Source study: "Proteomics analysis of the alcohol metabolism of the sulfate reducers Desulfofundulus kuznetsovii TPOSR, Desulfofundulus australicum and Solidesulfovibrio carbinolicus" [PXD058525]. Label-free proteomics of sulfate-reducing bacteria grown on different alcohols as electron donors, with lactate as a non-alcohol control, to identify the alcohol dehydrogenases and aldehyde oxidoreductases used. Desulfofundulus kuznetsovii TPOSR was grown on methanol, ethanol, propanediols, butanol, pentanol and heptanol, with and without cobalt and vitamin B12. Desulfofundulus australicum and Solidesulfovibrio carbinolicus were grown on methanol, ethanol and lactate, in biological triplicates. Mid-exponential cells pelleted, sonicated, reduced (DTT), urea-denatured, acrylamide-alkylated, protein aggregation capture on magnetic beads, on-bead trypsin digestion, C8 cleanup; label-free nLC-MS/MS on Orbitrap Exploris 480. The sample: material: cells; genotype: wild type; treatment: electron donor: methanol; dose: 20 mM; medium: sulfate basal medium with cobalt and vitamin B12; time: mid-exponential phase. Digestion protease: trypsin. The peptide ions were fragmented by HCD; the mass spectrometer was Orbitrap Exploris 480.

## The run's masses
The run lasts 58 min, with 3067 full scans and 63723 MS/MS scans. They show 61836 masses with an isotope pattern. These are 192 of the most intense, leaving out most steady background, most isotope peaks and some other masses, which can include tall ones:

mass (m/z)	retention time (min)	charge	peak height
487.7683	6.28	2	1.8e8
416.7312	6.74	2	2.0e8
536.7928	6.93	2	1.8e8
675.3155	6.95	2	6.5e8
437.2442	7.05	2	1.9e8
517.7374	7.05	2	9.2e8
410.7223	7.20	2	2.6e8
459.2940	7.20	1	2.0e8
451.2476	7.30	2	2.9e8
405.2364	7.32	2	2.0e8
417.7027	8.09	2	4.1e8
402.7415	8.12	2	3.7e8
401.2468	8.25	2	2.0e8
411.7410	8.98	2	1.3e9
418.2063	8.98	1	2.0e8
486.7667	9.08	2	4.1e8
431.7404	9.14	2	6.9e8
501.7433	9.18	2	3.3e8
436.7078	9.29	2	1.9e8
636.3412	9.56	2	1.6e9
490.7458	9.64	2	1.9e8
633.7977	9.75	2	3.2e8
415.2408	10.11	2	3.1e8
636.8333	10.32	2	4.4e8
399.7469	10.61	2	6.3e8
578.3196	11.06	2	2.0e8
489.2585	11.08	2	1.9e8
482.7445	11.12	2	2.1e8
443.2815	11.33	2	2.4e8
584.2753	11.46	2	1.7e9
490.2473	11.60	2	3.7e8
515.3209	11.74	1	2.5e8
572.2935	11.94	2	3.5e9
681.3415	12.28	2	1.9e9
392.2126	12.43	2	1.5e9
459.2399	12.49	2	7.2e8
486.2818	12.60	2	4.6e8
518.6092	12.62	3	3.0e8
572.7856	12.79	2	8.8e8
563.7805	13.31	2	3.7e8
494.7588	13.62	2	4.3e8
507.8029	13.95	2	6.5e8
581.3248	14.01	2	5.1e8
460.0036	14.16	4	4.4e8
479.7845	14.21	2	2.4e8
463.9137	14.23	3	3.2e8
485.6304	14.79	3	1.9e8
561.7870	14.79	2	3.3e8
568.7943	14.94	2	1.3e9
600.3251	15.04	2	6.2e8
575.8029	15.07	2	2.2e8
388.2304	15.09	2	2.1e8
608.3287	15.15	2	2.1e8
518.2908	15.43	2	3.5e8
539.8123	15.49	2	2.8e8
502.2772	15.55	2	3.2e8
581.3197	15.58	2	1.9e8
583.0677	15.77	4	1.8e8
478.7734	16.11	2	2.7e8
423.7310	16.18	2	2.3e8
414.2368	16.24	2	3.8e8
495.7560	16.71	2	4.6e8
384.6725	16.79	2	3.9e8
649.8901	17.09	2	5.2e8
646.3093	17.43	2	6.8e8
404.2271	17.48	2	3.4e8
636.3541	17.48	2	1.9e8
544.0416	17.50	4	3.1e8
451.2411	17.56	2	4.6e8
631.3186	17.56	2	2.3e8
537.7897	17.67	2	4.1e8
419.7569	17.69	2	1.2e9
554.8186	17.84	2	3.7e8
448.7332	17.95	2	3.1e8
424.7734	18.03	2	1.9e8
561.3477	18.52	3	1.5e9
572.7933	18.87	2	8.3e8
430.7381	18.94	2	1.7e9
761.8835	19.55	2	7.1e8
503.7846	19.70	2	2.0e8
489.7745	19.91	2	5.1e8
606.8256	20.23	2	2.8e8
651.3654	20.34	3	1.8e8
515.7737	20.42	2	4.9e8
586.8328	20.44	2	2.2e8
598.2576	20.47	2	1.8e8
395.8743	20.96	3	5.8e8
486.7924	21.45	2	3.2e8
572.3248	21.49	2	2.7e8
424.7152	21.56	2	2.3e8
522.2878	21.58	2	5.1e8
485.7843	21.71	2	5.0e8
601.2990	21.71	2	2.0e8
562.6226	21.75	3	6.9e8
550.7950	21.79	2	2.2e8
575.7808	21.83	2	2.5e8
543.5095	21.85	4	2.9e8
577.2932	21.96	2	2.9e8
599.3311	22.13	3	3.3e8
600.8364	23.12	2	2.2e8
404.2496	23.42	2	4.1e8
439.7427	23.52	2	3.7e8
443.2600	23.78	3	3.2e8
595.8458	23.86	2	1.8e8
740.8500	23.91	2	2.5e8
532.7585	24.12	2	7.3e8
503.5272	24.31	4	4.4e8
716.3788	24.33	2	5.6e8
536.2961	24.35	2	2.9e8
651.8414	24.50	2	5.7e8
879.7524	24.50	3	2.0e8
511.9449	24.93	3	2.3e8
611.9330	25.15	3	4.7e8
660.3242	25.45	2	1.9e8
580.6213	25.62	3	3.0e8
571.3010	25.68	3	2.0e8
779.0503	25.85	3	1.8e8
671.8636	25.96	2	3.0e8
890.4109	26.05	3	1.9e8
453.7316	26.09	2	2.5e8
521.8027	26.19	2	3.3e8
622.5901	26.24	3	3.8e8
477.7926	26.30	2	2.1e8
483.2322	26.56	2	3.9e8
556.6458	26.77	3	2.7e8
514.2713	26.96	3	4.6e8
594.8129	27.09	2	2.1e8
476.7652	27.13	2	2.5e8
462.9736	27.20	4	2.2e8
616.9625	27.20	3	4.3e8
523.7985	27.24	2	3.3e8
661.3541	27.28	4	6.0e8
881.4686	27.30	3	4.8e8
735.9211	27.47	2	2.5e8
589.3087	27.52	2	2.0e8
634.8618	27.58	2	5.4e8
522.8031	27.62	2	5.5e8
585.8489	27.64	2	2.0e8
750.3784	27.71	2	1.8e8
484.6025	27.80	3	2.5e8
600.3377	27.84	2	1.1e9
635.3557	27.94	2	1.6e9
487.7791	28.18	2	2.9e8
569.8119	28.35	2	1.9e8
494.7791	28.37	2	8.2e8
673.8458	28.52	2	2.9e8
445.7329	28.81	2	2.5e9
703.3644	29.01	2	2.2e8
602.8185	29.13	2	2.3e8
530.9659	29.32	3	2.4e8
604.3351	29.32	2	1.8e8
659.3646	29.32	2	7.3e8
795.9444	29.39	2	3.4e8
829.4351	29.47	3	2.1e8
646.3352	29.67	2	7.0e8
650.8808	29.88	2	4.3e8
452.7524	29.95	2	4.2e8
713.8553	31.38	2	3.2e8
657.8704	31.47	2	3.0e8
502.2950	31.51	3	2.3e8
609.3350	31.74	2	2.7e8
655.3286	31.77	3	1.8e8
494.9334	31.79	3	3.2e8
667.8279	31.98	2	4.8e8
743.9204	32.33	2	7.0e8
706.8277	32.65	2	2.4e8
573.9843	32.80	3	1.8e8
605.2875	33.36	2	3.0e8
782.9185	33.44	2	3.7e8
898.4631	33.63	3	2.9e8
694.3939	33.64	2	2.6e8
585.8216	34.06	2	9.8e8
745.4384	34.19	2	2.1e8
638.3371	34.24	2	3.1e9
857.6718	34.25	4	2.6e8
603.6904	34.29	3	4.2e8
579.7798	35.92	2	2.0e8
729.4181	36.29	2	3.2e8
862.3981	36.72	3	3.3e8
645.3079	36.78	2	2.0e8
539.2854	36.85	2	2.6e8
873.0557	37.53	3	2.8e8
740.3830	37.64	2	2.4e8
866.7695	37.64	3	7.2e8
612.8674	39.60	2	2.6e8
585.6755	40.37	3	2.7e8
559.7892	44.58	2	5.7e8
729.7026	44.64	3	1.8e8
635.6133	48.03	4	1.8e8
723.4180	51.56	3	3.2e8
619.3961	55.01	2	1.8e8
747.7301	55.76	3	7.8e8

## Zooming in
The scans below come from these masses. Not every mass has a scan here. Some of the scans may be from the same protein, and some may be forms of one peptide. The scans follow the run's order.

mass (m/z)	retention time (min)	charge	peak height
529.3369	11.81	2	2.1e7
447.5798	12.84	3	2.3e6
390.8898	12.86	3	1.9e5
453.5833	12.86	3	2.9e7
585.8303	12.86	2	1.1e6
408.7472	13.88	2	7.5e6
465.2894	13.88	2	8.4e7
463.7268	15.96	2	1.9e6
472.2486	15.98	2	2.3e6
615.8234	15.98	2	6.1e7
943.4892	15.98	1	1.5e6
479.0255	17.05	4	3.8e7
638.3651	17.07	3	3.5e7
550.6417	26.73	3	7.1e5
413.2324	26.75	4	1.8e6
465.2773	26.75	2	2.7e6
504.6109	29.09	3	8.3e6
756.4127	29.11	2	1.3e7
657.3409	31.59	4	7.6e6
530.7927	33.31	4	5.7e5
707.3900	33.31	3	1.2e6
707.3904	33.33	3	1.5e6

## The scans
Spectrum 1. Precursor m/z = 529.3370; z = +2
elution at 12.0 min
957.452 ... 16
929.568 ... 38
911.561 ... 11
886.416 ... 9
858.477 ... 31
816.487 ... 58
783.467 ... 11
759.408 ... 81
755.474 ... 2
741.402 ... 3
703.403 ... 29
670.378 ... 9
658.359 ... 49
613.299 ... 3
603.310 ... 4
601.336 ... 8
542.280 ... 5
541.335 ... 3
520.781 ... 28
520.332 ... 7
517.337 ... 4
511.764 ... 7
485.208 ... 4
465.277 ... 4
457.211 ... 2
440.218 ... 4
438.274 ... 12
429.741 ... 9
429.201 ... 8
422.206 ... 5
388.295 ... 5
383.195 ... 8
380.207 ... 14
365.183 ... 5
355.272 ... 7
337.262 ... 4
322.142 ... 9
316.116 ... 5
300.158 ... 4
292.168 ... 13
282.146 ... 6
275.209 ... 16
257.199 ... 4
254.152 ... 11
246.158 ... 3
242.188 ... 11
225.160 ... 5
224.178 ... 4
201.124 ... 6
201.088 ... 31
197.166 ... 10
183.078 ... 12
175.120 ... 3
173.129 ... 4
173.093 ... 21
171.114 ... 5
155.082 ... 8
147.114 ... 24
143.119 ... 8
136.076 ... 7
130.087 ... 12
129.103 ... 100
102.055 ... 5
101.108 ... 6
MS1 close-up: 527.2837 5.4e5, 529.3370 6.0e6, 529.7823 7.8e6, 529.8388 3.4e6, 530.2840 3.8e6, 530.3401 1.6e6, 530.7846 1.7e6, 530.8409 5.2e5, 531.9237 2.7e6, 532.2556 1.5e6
Best match: KLIGEELKK, probability 0.99
Source protein: UDP-glucose 6-dehydrogenase (C3Y92_12650, A0A4P6I2H5, Solidesulfovibrio carbinolicus)
Fragment annotation: {"101.108": "a1", "102.055": "immonium E", "129.103": "y1-H2O", "130.087": "y1-NH3", "147.114": "y1", "224.178": "b2-H2O", "225.160": "b2-NH3", "242.188": "b2", "257.199": "y2-H2O", "275.209": "y2", "316.116": "internal-GEE", "337.262": "b3-H2O", "355.272": "b3", "388.295": "y3", "429.201": "internal-IGEE", "517.337": "y4", "520.332": "precursor-H2O²⁺", "541.335": "b5", "670.378": "b6", "703.403": "y6", "755.474": "a7", "783.467": "b7", "816.487": "y7", "911.561": "b8", "929.568": "y8"}
Further peaks fit a co-eluting peptide: EAVTGYYKK, charge 2, m/z 529.78; its peaks: b2 201.088, b3 300.158, y3 438.274, y4 601.336, y5 658.359, y6 759.408, y7 858.477

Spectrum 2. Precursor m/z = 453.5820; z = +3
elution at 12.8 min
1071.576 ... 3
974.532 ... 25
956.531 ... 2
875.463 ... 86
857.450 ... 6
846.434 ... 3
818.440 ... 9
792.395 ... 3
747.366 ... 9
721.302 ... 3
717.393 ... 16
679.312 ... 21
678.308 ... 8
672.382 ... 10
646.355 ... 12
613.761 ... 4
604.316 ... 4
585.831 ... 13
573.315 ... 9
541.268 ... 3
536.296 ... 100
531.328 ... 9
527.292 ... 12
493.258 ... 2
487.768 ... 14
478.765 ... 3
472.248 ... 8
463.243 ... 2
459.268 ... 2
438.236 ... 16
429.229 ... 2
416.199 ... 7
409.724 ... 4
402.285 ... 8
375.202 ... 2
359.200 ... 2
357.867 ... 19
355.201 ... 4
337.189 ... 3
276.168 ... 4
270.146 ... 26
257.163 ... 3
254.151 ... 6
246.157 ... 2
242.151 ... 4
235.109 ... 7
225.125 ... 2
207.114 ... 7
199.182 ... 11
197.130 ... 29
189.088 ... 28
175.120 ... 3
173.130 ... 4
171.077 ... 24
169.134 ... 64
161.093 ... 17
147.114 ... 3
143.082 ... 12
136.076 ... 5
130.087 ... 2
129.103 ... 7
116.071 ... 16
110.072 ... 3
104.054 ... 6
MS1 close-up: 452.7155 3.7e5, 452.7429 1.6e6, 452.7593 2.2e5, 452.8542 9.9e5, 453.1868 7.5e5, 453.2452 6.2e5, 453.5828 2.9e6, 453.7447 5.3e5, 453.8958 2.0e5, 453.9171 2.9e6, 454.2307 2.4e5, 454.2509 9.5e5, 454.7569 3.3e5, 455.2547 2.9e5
Best match: STVPVGTADEVRK, probability 0.99
Source protein: UDP-glucose 6-dehydrogenase (C3Y92_12650, A0A4P6I2H5, Solidesulfovibrio carbinolicus)
Fragment annotation: {"129.103": "y1-H2O", "130.087": "y1-NH3", "147.114": "y1", "161.093": "a2", "169.134": "internal-VP-CO", "171.077": "b2-H2O", "189.088": "b2", "197.130": "internal-VP", "254.151": "internal-PVG", "257.163": "y4-H2O²⁺", "270.146": "b3-H2O", "355.201": "internal-PVGT", "357.867": "y10³⁺", "359.200": "y6²⁺", "402.285": "y3", "409.724": "y7²⁺", "429.229": "y8-H2O²⁺", "438.236": "y8²⁺", "478.765": "y9-H2O²⁺", "487.768": "y9²⁺", "527.292": "y10-H2O²⁺", "531.328": "y4", "536.296": "y10²⁺", "541.268": "internal-PVGTAD", "585.831": "y11²⁺", "646.355": "y5", "717.393": "y6", "818.440": "y7", "857.450": "y8-H2O", "875.463": "y8", "974.532": "y9", "1071.576": "y10"}

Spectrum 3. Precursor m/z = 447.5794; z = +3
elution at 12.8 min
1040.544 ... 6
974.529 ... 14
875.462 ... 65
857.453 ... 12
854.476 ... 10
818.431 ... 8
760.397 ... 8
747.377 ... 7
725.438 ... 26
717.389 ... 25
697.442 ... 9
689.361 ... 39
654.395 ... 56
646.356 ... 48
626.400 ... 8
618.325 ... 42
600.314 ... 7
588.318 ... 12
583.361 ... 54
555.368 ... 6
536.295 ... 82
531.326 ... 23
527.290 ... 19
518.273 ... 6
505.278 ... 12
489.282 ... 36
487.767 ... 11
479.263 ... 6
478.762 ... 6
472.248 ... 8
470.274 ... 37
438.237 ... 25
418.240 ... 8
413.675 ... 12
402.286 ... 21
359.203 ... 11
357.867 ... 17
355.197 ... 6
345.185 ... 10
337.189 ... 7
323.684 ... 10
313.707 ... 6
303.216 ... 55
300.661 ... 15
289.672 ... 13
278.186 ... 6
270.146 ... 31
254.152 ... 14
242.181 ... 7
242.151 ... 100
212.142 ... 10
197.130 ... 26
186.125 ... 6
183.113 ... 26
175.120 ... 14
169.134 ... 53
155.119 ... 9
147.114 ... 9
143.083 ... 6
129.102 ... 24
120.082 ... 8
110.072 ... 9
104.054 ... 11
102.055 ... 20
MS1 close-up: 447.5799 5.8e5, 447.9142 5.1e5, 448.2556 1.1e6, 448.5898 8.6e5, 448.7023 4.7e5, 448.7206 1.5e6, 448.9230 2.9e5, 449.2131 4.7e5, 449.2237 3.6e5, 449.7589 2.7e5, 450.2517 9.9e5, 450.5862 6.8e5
Compared with scan 2, this peptide measures about 18.01 Da lighter. Shared peaks include that scan's y6²⁺, y7, y8, y8²⁺, y9, y9²⁺, y10²⁺ and y10³⁺.
Best match: ST(-h2o)VPVGTADEVRK, probability 0.55; else S(-h2o)TVPVGTADEVRK, probability 0.35
Source protein: UDP-glucose 6-dehydrogenase (C3Y92_12650, A0A4P6I2H5, Solidesulfovibrio carbinolicus)
Fragment annotation, taking the likeliest candidate: {"102.055": "immonium E", "129.102": "y1-H2O", "143.083": "a2", "147.114": "y1", "155.119": "internal-T(-h2o)V-CO", "169.134": "internal-VP-CO", "183.113": "internal-T(-h2o)V", "197.130": "internal-VP", "242.151": "a3", "254.152": "internal-PVG", "270.146": "b3", "303.216": "y2", "323.684": "y5²⁺", "355.197": "internal-PVGT", "357.867": "y10³⁺", "359.203": "y6²⁺", "402.286": "y3", "438.237": "y8²⁺", "478.762": "y9-H2O²⁺", "479.263": "y9-NH3²⁺", "487.767": "y9²⁺", "505.278": "b6-H2O", "527.290": "y10-H2O²⁺", "531.326": "y4", "536.295": "y10²⁺", "646.356": "y5", "717.389": "y6", "818.431": "y7", "857.453": "y8-H2O", "875.462": "y8", "974.529": "y9"}

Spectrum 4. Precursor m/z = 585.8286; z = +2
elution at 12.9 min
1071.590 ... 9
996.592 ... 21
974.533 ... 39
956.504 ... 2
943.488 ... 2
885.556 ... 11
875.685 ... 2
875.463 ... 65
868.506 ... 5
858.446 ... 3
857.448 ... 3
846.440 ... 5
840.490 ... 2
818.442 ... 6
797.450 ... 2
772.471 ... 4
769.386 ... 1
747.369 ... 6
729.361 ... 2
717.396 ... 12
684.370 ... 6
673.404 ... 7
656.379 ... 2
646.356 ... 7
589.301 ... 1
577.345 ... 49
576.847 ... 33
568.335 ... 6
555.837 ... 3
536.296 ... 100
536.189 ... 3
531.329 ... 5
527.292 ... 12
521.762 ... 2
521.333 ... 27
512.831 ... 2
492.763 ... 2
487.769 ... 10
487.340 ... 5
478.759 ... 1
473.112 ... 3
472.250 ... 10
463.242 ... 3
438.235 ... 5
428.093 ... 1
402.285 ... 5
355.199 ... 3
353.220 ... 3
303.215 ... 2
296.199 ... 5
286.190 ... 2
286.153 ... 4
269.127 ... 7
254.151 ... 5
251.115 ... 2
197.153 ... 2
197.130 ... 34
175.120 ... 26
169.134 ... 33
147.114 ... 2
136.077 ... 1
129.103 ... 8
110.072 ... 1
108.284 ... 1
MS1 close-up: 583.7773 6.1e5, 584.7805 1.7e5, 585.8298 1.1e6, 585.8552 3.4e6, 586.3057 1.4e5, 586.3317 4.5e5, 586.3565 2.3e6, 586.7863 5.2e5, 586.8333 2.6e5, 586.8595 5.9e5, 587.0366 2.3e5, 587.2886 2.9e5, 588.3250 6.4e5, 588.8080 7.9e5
Against scan 2, this peptide measures about 188.08 Da lighter. The two peak together, so the shorter may have broken off the longer in the ion source. Recurring here: scan 2's y6, y7, y8, y8²⁺, y9, y9²⁺, y10 and y10²⁺.
Best match: VPVGTADEVRK, probability 0.99
Source protein: UDP-glucose 6-dehydrogenase (C3Y92_12650, A0A4P6I2H5, Solidesulfovibrio carbinolicus)
Fragment annotation: {"129.103": "y1-H2O", "147.114": "y1", "169.134": "a2", "197.130": "b2", "254.151": "internal-PVG", "286.190": "y2-NH3", "296.199": "b3", "303.215": "y2", "353.220": "b4", "355.199": "internal-PVGT", "402.285": "y3", "438.235": "y8²⁺", "487.769": "y9²⁺", "527.292": "y10-H2O²⁺", "531.329": "y4", "536.296": "y10²⁺", "646.356": "y5", "717.396": "y6", "818.442": "y7", "857.448": "y8-H2O", "875.463": "y8", "974.533": "y9", "1071.590": "y10"}

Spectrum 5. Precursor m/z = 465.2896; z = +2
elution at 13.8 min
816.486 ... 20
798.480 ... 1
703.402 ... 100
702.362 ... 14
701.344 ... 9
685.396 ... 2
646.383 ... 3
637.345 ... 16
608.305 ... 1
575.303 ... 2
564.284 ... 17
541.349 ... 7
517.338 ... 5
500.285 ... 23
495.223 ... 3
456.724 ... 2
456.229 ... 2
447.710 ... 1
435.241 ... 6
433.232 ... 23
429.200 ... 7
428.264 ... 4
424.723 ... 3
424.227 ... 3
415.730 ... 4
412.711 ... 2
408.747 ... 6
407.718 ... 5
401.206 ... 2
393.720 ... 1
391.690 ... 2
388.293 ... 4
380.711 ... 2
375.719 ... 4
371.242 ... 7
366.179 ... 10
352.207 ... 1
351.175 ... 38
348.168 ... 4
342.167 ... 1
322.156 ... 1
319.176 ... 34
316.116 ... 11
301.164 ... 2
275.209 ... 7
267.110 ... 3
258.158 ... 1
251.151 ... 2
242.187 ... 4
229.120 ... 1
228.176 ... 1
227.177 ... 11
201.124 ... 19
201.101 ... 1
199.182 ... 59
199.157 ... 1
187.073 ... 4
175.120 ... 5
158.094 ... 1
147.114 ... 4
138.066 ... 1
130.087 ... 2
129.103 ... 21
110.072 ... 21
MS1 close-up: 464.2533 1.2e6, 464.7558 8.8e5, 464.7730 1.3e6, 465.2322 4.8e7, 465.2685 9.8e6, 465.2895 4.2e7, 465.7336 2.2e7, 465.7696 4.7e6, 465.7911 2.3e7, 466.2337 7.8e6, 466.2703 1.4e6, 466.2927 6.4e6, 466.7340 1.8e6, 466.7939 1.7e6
Compared with scan 1, the neutral mass is about 128.09 Da lighter. The peaks in common include that scan's y1, y2, y3, y4, y6 and y7. Shifted by that mass: that scan's b3 to 227.177 (b2 here).
Best match: LIGEELKK, probability 0.99
Source protein: UDP-glucose 6-dehydrogenase (C3Y92_12650, A0A4P6I2H5, Solidesulfovibrio carbinolicus)
Fragment annotation: {"129.103": "y1-H2O", "130.087": "y1-NH3", "147.114": "y1", "187.073": "internal-GE", "199.182": "a2", "227.177": "b2", "242.187": "internal-LK", "275.209": "y2", "316.116": "internal-GEE", "352.207": "y6²⁺", "388.293": "y3", "408.747": "y7²⁺", "429.200": "internal-IGEE", "517.338": "y4", "646.383": "y5", "685.396": "y6-H2O", "703.402": "y6", "798.480": "y7-H2O", "816.486": "y7"}
Further peaks fit a co-eluting peptide: DLHELM(ox)R, charge 2, m/z 465.23; its peaks: y1 175.120, b2 229.120, y2 322.156, b3 366.179, y3 435.241, b4 495.223, y4 564.284, b5 608.305, y5 701.344

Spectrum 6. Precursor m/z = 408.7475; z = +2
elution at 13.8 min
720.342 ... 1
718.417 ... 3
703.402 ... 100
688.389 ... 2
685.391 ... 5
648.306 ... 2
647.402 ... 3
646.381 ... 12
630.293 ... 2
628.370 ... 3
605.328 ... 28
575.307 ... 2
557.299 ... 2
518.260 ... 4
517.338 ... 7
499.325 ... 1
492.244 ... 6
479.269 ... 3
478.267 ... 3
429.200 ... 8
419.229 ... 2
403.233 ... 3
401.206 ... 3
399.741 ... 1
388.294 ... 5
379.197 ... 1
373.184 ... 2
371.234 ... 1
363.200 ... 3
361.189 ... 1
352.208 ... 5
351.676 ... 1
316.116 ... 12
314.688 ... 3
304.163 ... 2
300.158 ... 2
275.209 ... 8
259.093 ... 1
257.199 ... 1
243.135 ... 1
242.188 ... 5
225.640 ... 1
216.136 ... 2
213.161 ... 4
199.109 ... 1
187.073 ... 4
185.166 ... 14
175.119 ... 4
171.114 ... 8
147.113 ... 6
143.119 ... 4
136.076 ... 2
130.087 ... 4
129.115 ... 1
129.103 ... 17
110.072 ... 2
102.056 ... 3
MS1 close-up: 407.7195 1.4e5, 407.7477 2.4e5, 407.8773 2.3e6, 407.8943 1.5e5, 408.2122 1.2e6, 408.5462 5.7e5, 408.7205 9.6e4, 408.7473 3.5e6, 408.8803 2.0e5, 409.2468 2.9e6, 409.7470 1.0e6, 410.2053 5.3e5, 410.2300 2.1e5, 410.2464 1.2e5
Against scan 5, this peptide measures about 113.08 Da lighter. The two peak together, so the shorter may have broken off the longer in the ion source. The peaks in common include that scan's y1, y2, y3, y4, y5, y6 and y6²⁺.
Best match: IGEELKK, probability 0.99
Source protein: UDP-glucose 6-dehydrogenase (C3Y92_12650, A0A4P6I2H5, Solidesulfovibrio carbinolicus)
Fragment annotation: {"102.056": "immonium E", "129.103": "y1-H2O", "130.087": "y1-NH3", "143.119": "a2", "147.113": "y1", "171.114": "b2", "187.073": "internal-GE", "242.188": "internal-LK", "243.135": "internal-EL", "257.199": "y2-H2O", "259.093": "internal-EE", "275.209": "y2", "300.158": "b3", "314.688": "y5-H2O²⁺", "316.116": "internal-GEE", "352.208": "y6²⁺", "371.234": "internal-ELK", "388.294": "y3", "399.741": "precursor-H2O²⁺", "401.206": "a4", "429.200": "b4", "499.325": "y4-H2O", "517.338": "y4", "628.370": "y5-H2O", "646.381": "y5", "685.391": "y6-H2O", "703.402": "y6"}

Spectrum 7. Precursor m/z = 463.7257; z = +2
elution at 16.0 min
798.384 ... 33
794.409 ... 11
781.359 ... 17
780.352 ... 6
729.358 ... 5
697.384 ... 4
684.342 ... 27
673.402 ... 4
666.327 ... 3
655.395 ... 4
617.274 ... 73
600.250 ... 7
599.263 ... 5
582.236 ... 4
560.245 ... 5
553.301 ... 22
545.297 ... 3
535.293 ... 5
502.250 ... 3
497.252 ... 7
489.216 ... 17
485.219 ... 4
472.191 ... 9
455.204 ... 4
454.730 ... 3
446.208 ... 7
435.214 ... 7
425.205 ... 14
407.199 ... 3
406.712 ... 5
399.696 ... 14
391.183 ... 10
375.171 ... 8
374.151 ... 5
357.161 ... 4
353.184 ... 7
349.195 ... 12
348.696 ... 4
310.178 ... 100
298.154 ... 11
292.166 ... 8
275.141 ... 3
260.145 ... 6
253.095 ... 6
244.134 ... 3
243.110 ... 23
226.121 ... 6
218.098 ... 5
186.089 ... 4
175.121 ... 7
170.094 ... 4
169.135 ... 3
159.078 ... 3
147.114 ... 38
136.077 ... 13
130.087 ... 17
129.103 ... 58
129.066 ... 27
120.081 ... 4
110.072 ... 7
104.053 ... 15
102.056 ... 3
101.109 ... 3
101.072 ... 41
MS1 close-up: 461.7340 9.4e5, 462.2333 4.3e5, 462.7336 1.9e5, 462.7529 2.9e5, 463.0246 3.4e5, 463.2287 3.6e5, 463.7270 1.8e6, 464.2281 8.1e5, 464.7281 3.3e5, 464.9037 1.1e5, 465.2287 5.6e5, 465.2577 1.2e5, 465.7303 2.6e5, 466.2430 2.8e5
Best match: GANMKDYK, probability 0.99
Source protein: UDP-glucose 6-dehydrogenase (C3Y92_12650, A0A4P6I2H5, Solidesulfovibrio carbinolicus)
Fragment annotation: {"101.072": "a2", "101.109": "immonium K", "104.053": "immonium M", "129.066": "b2", "129.103": "y1-H2O", "130.087": "y1-NH3", "136.077": "immonium Y", "147.114": "y1", "186.089": "internal-AN", "243.110": "b3", "260.145": "internal-MK", "292.166": "y2-H2O", "310.178": "y2", "374.151": "b4", "375.171": "internal-MKD", "391.183": "y6-NH3²⁺", "399.696": "y6²⁺", "407.199": "y3-H2O", "425.205": "y3", "435.214": "y7²⁺", "485.219": "b5-NH3", "489.216": "internal-NMKD", "502.250": "b5", "535.293": "y4-H2O", "553.301": "y4", "599.263": "b6-H2O", "600.250": "b6-NH3", "617.274": "b6", "666.327": "y5-H2O", "684.342": "y5", "781.359": "y6-NH3", "798.384": "y6"}

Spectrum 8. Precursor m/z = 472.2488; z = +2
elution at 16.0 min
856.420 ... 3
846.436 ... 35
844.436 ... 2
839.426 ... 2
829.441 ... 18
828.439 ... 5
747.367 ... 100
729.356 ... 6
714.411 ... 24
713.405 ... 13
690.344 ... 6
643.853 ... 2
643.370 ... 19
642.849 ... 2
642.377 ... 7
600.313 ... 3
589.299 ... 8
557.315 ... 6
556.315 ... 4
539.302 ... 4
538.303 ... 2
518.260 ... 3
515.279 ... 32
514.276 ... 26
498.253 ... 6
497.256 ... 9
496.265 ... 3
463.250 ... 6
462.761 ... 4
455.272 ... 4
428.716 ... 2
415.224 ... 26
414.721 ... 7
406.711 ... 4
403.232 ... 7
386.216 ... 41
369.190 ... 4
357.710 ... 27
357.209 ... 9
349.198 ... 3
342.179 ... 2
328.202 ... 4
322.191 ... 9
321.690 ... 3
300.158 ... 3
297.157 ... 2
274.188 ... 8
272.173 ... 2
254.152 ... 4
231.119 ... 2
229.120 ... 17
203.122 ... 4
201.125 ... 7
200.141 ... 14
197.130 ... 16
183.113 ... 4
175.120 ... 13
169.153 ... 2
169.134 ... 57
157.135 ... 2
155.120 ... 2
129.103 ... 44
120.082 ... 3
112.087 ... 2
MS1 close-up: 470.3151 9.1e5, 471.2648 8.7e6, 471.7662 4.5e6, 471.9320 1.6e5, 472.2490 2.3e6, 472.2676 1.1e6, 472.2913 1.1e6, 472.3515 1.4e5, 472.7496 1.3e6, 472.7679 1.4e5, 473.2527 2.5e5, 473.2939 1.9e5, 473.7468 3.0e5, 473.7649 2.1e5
Best match: PVGTADEVR, probability 0.99
Source protein: UDP-glucose 6-dehydrogenase (C3Y92_12650, A0A4P6I2H5, Solidesulfovibrio carbinolicus)
Fragment annotation: {"112.087": "immonium R-NH3", "169.134": "a2", "175.120": "y1", "197.130": "b2", "254.152": "b3", "274.188": "y2", "403.232": "y3", "414.721": "y8-H2O²⁺", "518.260": "y4", "589.299": "y5", "690.344": "y6", "729.356": "y7-H2O", "747.367": "y7", "846.436": "y8"}

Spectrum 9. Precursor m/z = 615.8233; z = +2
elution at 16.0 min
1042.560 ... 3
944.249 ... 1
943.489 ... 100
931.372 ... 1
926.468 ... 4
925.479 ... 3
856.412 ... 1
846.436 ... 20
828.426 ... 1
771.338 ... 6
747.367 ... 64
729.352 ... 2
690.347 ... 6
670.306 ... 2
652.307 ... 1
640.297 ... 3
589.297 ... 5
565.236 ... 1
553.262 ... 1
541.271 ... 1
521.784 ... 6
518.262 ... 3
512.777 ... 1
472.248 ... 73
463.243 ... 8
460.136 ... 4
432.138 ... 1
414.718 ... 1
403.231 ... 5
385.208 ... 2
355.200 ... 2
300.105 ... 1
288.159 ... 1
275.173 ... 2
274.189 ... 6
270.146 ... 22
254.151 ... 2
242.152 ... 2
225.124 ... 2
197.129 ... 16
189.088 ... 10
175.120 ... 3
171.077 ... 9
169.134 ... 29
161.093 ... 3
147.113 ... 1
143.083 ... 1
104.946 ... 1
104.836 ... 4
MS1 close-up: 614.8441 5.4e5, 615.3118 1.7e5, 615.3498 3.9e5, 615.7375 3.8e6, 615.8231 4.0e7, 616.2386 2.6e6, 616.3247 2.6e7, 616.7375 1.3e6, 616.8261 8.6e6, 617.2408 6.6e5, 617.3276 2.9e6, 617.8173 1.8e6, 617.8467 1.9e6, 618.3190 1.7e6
Relative to scan 2, this peptide measures about 128.09 Da lighter. The peaks in common include scan 2's b2. Shifted by that mass: scan 2's y3 to 274.189 (y2 here), y4 to 403.231 (y3 here), y5 to 518.262 (y4 here), y6 to 589.297 (y5 here), y7 to 690.347 (y6 here).
Best match: STVPVGTADEVR, probability 0.99
Source protein: UDP-glucose 6-dehydrogenase (C3Y92_12650, A0A4P6I2H5, Solidesulfovibrio carbinolicus)
Fragment annotation: {"161.093": "a2", "169.134": "internal-VP-CO", "171.077": "b2-H2O", "175.120": "y1", "189.088": "b2", "197.129": "internal-VP", "254.151": "internal-PVG", "270.146": "b3-H2O", "274.189": "y2", "288.159": "b3", "355.200": "internal-PVGT", "385.208": "b4", "403.231": "y3", "414.718": "y8-H2O²⁺", "463.243": "y9-H2O²⁺", "472.248": "y9²⁺", "512.777": "y10-H2O²⁺", "518.262": "y4", "521.784": "y10²⁺", "589.297": "y5", "690.347": "y6", "729.352": "y7-H2O", "747.367": "y7", "846.436": "y8", "925.479": "y9-H2O", "926.468": "y9-NH3", "943.489": "y9", "1042.560": "y10"}

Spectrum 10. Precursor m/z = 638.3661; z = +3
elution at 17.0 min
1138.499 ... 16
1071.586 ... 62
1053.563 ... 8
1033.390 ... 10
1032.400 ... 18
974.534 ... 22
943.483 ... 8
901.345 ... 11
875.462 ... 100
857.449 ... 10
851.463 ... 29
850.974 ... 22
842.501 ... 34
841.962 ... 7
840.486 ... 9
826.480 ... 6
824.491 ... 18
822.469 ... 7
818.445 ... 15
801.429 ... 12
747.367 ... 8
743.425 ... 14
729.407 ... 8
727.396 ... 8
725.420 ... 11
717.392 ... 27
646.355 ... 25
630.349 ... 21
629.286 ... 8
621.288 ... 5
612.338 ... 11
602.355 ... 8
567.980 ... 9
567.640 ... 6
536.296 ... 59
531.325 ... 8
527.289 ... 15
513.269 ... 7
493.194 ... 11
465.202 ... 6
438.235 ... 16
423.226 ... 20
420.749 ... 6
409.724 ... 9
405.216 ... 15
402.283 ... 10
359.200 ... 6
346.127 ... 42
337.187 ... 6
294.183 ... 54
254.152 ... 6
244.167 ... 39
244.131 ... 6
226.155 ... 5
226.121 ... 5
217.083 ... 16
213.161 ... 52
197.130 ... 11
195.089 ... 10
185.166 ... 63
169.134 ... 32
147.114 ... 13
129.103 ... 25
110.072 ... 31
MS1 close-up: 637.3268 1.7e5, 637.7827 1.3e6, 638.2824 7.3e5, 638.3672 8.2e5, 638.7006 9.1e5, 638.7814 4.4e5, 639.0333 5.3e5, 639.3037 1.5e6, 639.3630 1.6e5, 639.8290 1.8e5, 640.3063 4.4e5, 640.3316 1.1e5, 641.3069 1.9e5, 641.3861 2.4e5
Compared with scan 2, this peptide measures about 554.35 Da heavier. Shared peaks include scan 2's y6²⁺, y7, y7²⁺, y8, y8²⁺, y9, y10 and y10²⁺. Shifted by that mass: scan 2's b2 to 743.425 (b7 here).
Best match: IVVDKSTVPVGTADEVRK, probability 0.99
Source protein: UDP-glucose 6-dehydrogenase (C3Y92_12650, A0A4P6I2H5, Solidesulfovibrio carbinolicus)
Fragment annotation: {"129.103": "y1-H2O", "147.114": "y1", "169.134": "internal-VP-CO", "185.166": "a2", "197.130": "internal-VP", "213.161": "b2", "244.131": "internal-DK", "254.152": "internal-PVG", "359.200": "y6²⁺", "402.283": "y3", "409.724": "y7²⁺", "438.235": "y8²⁺", "527.289": "y10-H2O²⁺", "531.325": "y4", "536.296": "y10²⁺", "646.355": "y5", "717.392": "y6", "725.420": "b7-H2O", "743.425": "b7", "801.429": "y15²⁺", "818.445": "y7", "824.491": "b8-H2O", "841.962": "y16-H2O²⁺", "842.501": "b8", "850.974": "y16²⁺", "857.449": "y8-H2O", "875.462": "y8", "974.534": "y9", "1053.563": "y10-H2O", "1071.586": "y10"}

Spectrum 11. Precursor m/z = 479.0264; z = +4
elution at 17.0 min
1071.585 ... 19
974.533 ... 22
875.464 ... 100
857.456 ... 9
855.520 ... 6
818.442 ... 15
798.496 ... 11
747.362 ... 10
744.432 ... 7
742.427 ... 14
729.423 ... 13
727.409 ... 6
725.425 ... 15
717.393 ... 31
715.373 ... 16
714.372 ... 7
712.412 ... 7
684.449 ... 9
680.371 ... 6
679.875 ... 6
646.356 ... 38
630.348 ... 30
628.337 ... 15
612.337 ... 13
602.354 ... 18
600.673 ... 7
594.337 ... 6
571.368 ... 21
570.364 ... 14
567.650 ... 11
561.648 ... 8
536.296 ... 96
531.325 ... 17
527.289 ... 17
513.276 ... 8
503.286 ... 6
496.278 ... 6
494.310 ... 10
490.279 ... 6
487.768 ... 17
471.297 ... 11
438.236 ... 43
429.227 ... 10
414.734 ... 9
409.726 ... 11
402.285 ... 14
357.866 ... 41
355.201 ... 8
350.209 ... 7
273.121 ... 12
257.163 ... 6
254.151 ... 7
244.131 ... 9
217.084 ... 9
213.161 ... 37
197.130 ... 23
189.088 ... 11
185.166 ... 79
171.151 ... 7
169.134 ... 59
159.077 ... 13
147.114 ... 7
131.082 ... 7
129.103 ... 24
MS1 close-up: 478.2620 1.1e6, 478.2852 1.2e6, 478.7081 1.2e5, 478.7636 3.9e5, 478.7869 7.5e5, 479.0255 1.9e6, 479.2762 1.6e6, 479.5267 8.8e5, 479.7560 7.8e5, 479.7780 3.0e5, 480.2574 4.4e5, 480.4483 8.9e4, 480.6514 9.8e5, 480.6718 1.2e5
Same neutral mass as scan 10, in a different charge state and at about the same time. Shared peaks include that scan's y6, y7, y7²⁺, y8, y8²⁺, y9, y10 and y10²⁺.
Best match: IVVDKSTVPVGTADEVRK, probability 0.99
Source protein: UDP-glucose 6-dehydrogenase (C3Y92_12650, A0A4P6I2H5, Solidesulfovibrio carbinolicus)
Fragment annotation: {"129.103": "y1-H2O", "131.082": "internal-GT-CO", "147.114": "y1", "159.077": "internal-GT", "169.134": "internal-VP-CO", "185.166": "a2", "189.088": "internal-ST", "197.130": "internal-VP", "213.161": "b2", "244.131": "internal-DK", "254.151": "internal-PVG", "257.163": "y4-H2O²⁺", "355.201": "internal-PVGT", "357.866": "y10³⁺", "402.285": "y3", "409.726": "y7²⁺", "429.227": "y8-H2O²⁺", "438.236": "y8²⁺", "487.768": "y9²⁺", "496.278": "y14³⁺", "527.289": "y10-H2O²⁺", "531.325": "y4", "536.296": "y10²⁺", "567.650": "y16³⁺", "600.673": "y17³⁺", "646.356": "y5", "679.875": "y13²⁺", "680.371": "y13²⁺ 13C", "717.393": "y6", "725.425": "b7-H2O", "818.442": "y7", "857.456": "y8-H2O", "875.464": "y8", "974.533": "y9", "1071.585": "y10"}

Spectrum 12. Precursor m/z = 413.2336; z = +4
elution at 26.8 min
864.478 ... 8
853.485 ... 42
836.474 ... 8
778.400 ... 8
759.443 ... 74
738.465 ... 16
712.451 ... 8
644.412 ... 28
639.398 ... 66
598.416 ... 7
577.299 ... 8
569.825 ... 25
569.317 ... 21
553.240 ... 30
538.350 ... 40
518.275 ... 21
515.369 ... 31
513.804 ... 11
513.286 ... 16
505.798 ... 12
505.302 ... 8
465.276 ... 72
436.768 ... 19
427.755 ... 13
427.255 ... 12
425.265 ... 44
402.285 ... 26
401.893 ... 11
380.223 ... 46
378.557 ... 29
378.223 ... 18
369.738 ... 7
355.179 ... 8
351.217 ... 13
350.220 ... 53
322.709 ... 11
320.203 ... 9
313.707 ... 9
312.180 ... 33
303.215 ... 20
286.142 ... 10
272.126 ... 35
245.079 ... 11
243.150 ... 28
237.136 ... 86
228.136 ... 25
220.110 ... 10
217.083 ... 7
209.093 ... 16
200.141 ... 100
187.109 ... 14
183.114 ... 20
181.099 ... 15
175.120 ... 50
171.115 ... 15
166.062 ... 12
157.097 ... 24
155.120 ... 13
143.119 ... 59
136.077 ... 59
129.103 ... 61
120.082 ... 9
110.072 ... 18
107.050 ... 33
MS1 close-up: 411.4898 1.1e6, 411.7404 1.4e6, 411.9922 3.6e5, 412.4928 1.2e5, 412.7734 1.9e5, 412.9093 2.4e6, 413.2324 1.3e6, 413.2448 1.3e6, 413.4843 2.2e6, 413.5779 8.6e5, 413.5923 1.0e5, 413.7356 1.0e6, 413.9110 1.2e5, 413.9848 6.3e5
Best match: VHIYE(-h2o)PGLDELVKR, probability 0.90
Source protein: UDP-glucose 6-dehydrogenase (C3Y92_12650, A0A4P6I2H5, Solidesulfovibrio carbinolicus)
Fragment annotation: {"110.072": "immonium H", "136.077": "immonium Y", "143.119": "internal-GL-CO", "171.115": "internal-GL", "175.120": "y1", "181.099": "internal-E(-h2o)P-CO", "209.093": "internal-E(-h2o)P", "217.083": "internal-DE-CO", "237.136": "b2", "245.079": "internal-DE", "286.142": "internal-GLD", "303.215": "y2", "313.707": "y5-H2O²⁺", "322.709": "y5²⁺", "350.220": "b3", "380.223": "y6²⁺", "402.285": "y3", "436.768": "y7²⁺", "465.276": "y8²⁺", "513.286": "b4", "513.804": "y9²⁺", "515.369": "y4", "569.317": "y10²⁺", "644.412": "y5", "759.443": "y6", "778.400": "b7"}

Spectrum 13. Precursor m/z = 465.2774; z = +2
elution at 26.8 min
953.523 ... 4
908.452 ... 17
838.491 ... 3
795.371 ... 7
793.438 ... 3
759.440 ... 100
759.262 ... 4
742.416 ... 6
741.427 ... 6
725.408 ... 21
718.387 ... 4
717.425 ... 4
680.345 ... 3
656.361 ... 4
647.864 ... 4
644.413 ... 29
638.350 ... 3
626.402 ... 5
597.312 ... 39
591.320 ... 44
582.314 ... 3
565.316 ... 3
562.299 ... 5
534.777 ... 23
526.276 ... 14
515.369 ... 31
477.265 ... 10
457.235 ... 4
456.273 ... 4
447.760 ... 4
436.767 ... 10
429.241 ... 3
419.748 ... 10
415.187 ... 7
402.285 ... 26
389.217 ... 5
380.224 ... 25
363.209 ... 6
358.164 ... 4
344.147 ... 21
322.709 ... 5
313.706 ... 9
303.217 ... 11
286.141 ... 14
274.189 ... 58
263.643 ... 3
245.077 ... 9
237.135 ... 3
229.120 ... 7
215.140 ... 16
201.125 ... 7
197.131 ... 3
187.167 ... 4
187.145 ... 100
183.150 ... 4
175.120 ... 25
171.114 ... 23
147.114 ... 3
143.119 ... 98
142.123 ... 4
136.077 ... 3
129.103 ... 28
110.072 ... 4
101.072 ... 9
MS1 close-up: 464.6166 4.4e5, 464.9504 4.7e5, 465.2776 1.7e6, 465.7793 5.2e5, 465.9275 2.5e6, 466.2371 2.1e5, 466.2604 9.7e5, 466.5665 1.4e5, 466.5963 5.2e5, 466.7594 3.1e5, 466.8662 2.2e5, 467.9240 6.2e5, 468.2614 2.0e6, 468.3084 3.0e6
Against scan 12, this peptide measures about 720.37 Da lighter. The two peak together, so the shorter may have broken off the longer in the ion source. Shared peaks include scan 12's y2, y3, y4, y5, y5²⁺, y6, y6²⁺ and y7²⁺.
Best match: GLDELVKR, probability 0.99
Source protein: UDP-glucose 6-dehydrogenase (C3Y92_12650, A0A4P6I2H5, Solidesulfovibrio carbinolicus)
Fragment annotation: {"143.119": "a2", "171.114": "b2", "175.120": "y1", "201.125": "internal-LD-CO", "229.120": "internal-LD", "245.077": "internal-DE", "286.141": "b3", "303.217": "y2", "313.706": "y5-H2O²⁺", "322.709": "y5²⁺", "358.164": "internal-LDE", "380.224": "y6²⁺", "402.285": "y3", "415.187": "b4", "436.767": "y7²⁺", "456.273": "precursor-H2O²⁺", "457.235": "internal-DELV", "515.369": "y4", "626.402": "y5-H2O", "644.413": "y5", "741.427": "y6-H2O", "742.416": "y6-NH3", "759.440": "y6"}

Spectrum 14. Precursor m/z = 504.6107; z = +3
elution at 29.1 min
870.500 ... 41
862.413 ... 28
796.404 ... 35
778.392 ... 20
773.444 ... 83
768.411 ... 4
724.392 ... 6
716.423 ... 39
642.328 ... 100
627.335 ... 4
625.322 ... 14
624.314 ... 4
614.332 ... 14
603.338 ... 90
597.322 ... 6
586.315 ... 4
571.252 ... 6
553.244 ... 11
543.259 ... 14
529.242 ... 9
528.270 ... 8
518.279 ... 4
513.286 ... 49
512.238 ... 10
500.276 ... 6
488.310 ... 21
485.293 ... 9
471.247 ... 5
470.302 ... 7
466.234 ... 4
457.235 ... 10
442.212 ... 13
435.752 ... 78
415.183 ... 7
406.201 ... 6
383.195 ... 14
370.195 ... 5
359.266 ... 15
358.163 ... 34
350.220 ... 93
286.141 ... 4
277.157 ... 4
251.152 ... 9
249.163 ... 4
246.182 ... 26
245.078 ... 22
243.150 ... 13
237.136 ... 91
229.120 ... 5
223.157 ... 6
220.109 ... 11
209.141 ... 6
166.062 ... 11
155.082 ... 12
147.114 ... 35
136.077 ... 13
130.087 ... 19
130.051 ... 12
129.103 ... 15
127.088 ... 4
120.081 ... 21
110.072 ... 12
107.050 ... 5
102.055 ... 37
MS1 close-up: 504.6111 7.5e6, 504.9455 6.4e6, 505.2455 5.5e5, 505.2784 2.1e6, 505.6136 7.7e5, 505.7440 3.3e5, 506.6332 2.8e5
Compared with scan 12, this peptide measures about 138.10 Da lighter. Recurring here: scan 12's b2, b3 and b4. Shifted by that mass, divided by the ion's charge: scan 12's y10²⁺ to 500.276 (y9²⁺ here).
Best match: VHIYEPGLDELVK, probability 0.99
Source protein: UDP-glucose 6-dehydrogenase (C3Y92_12650, A0A4P6I2H5, Solidesulfovibrio carbinolicus)
Fragment annotation: {"102.055": "immonium E", "110.072": "immonium H", "127.088": "internal-PG-CO", "129.103": "y1-H2O", "130.087": "y1-NH3", "136.077": "immonium Y", "147.114": "y1", "155.082": "internal-PG", "209.141": "a2", "223.157": "internal-HI-CO", "229.120": "internal-LD", "237.136": "b2", "245.078": "internal-DE", "246.182": "y2", "249.163": "internal-IY-CO", "251.152": "internal-HI", "277.157": "internal-IY", "286.141": "internal-GLD", "350.220": "b3", "358.163": "internal-LDE", "359.266": "y3", "370.195": "b6²⁺", "383.195": "internal-PGLD", "406.201": "internal-IYE", "415.183": "internal-GLDE", "435.752": "y8²⁺", "457.235": "internal-DELV", "470.302": "y4-H2O", "471.247": "internal-LDEL", "485.293": "a4", "488.310": "y4", "500.276": "y9²⁺", "512.238": "internal-PGLDE", "513.286": "b4", "543.259": "internal-HIYE", "586.315": "y5-NH3", "603.338": "y5", "614.332": "a5", "624.314": "b5-H2O", "625.322": "internal-PGLDEL", "642.328": "b5", "716.423": "y6", "768.411": "a7", "773.444": "y7", "778.392": "b7-H2O", "796.404": "b7", "870.500": "y8"}

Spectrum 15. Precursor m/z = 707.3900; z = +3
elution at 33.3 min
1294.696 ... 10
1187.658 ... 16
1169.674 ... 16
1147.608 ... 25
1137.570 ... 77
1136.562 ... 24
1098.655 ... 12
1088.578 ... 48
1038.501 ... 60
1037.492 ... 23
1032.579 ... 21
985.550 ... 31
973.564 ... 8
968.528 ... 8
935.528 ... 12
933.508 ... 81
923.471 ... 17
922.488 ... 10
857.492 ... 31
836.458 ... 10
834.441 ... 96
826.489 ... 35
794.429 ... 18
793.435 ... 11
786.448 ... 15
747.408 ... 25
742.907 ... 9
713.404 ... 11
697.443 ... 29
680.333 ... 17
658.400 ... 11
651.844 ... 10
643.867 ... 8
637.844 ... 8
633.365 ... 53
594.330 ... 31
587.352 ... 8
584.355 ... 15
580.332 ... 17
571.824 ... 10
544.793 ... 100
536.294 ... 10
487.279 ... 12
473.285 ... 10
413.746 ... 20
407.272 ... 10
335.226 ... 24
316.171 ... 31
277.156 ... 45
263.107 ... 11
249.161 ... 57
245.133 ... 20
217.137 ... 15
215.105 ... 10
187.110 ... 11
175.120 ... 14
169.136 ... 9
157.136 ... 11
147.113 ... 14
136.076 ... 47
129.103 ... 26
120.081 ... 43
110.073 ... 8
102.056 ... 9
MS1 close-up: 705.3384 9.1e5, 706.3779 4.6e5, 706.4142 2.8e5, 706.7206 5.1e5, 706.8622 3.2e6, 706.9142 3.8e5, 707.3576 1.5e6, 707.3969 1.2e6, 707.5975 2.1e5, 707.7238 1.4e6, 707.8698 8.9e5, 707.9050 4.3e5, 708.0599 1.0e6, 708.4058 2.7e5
Best match: KRGELIEFDVVSNPEFLK, probability 0.99
Source protein: UDP-glucose 6-dehydrogenase (C3Y92_12650, A0A4P6I2H5, Solidesulfovibrio carbinolicus)
Fragment annotation: {"102.056": "immonium E", "120.081": "immonium F", "129.103": "y1-H2O", "147.113": "y1", "187.110": "internal-VS", "215.105": "internal-DV", "263.107": "internal-FD", "407.272": "y3", "413.746": "b7²⁺", "487.279": "b8²⁺", "544.793": "b9²⁺", "584.355": "b5", "594.330": "b10²⁺", "633.365": "y5", "643.867": "b11²⁺", "697.443": "b6", "747.408": "y6", "826.489": "b7", "834.441": "y7", "933.508": "y8", "973.564": "b8", "1032.579": "y9", "1088.578": "b9", "1147.608": "y10", "1187.658": "b10"}

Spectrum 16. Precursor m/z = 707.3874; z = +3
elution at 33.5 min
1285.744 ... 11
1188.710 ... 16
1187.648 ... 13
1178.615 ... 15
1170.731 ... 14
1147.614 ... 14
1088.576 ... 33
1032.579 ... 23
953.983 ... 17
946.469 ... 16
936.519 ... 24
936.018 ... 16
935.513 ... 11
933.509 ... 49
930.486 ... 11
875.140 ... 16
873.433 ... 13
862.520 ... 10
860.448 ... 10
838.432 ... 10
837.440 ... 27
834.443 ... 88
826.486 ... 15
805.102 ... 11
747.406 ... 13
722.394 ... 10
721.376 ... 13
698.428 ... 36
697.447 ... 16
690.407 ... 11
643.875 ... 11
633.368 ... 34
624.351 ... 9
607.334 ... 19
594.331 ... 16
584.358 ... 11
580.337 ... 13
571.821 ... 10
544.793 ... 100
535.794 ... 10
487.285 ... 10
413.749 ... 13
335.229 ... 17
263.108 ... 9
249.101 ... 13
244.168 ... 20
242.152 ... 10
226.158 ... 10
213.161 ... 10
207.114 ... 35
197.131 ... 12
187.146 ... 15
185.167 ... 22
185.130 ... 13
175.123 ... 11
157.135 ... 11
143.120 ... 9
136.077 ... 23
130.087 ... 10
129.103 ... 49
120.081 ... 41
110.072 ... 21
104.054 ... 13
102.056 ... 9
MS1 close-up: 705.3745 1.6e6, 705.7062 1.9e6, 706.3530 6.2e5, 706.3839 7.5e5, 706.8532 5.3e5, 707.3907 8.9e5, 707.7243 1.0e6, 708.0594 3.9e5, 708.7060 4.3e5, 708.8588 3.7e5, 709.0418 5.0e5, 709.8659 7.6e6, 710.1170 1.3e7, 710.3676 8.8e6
The same precursor as scan 15 and at about the same time. Recurring here: scan 15's b10²⁺, b11²⁺, y5, y6, y7, y8, y9 and y10.
Best match: KRGELIEFDVVSNPEFLK, probability 0.99
Source protein: UDP-glucose 6-dehydrogenase (C3Y92_12650, A0A4P6I2H5, Solidesulfovibrio carbinolicus)
Fragment annotation: {"102.056": "immonium E", "120.081": "immonium F", "129.103": "y1-H2O", "130.087": "y1-NH3", "413.749": "b7²⁺", "487.285": "b8²⁺", "535.794": "b9-H2O²⁺", "544.793": "b9²⁺", "584.358": "b5", "594.331": "b10²⁺", "633.368": "y5", "643.875": "b11²⁺", "697.447": "b6", "747.406": "y6", "826.486": "b7", "834.443": "y7", "933.509": "y8", "1032.579": "y9", "1088.576": "b9", "1147.614": "y10", "1187.648": "b10"}

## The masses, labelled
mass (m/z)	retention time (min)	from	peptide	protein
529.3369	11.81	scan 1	KLIGEELKK	UDP-glucose 6-dehydrogenase (A0A4P6I2H5)
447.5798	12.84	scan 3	ST(-h2o)VPVGTADEVRK (site uncertain)	UDP-glucose 6-dehydrogenase (A0A4P6I2H5)
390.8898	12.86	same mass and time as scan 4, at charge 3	VPVGTADEVRK	UDP-glucose 6-dehydrogenase (A0A4P6I2H5)
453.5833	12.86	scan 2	STVPVGTADEVRK	UDP-glucose 6-dehydrogenase (A0A4P6I2H5)
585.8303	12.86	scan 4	VPVGTADEVRK	UDP-glucose 6-dehydrogenase (A0A4P6I2H5)
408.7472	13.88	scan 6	IGEELKK	UDP-glucose 6-dehydrogenase (A0A4P6I2H5)
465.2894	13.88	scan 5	LIGEELKK	UDP-glucose 6-dehydrogenase (A0A4P6I2H5)
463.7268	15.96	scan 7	GANMKDYK	UDP-glucose 6-dehydrogenase (A0A4P6I2H5)
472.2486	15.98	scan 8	PVGTADEVR	UDP-glucose 6-dehydrogenase (A0A4P6I2H5)
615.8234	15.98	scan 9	STVPVGTADEVR	UDP-glucose 6-dehydrogenase (A0A4P6I2H5)
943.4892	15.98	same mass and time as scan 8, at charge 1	PVGTADEVR	UDP-glucose 6-dehydrogenase (A0A4P6I2H5)
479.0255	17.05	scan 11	IVVDKSTVPVGTADEVRK	UDP-glucose 6-dehydrogenase (A0A4P6I2H5)
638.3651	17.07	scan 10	IVVDKSTVPVGTADEVRK	UDP-glucose 6-dehydrogenase (A0A4P6I2H5)
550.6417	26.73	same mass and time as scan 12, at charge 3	VHIYE(-h2o)PGLDELVKR	UDP-glucose 6-dehydrogenase (A0A4P6I2H5)
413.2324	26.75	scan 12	VHIYE(-h2o)PGLDELVKR	UDP-glucose 6-dehydrogenase (A0A4P6I2H5)
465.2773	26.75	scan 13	GLDELVKR	UDP-glucose 6-dehydrogenase (A0A4P6I2H5)
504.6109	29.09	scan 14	VHIYEPGLDELVK	UDP-glucose 6-dehydrogenase (A0A4P6I2H5)
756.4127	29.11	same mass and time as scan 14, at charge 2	VHIYEPGLDELVK	UDP-glucose 6-dehydrogenase (A0A4P6I2H5)
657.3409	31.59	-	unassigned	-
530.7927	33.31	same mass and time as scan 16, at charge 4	KRGELIEFDVVSNPEFLK	UDP-glucose 6-dehydrogenase (A0A4P6I2H5)
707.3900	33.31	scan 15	KRGELIEFDVVSNPEFLK	UDP-glucose 6-dehydrogenase (A0A4P6I2H5)
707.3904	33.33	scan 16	KRGELIEFDVVSNPEFLK	UDP-glucose 6-dehydrogenase (A0A4P6I2H5)

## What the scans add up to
- Scans 1, 2, 3, 4, 5, 6, 7, 8, 9, 10, 11, 12, 13, 14, 15 and 16: 13 peptides of UDP-glucose 6-dehydrogenase (C3Y92_12650, A0A4P6I2H5, Solidesulfovibrio carbinolicus). These scans cover residues 44-57 and 107-157 of its 446 residues.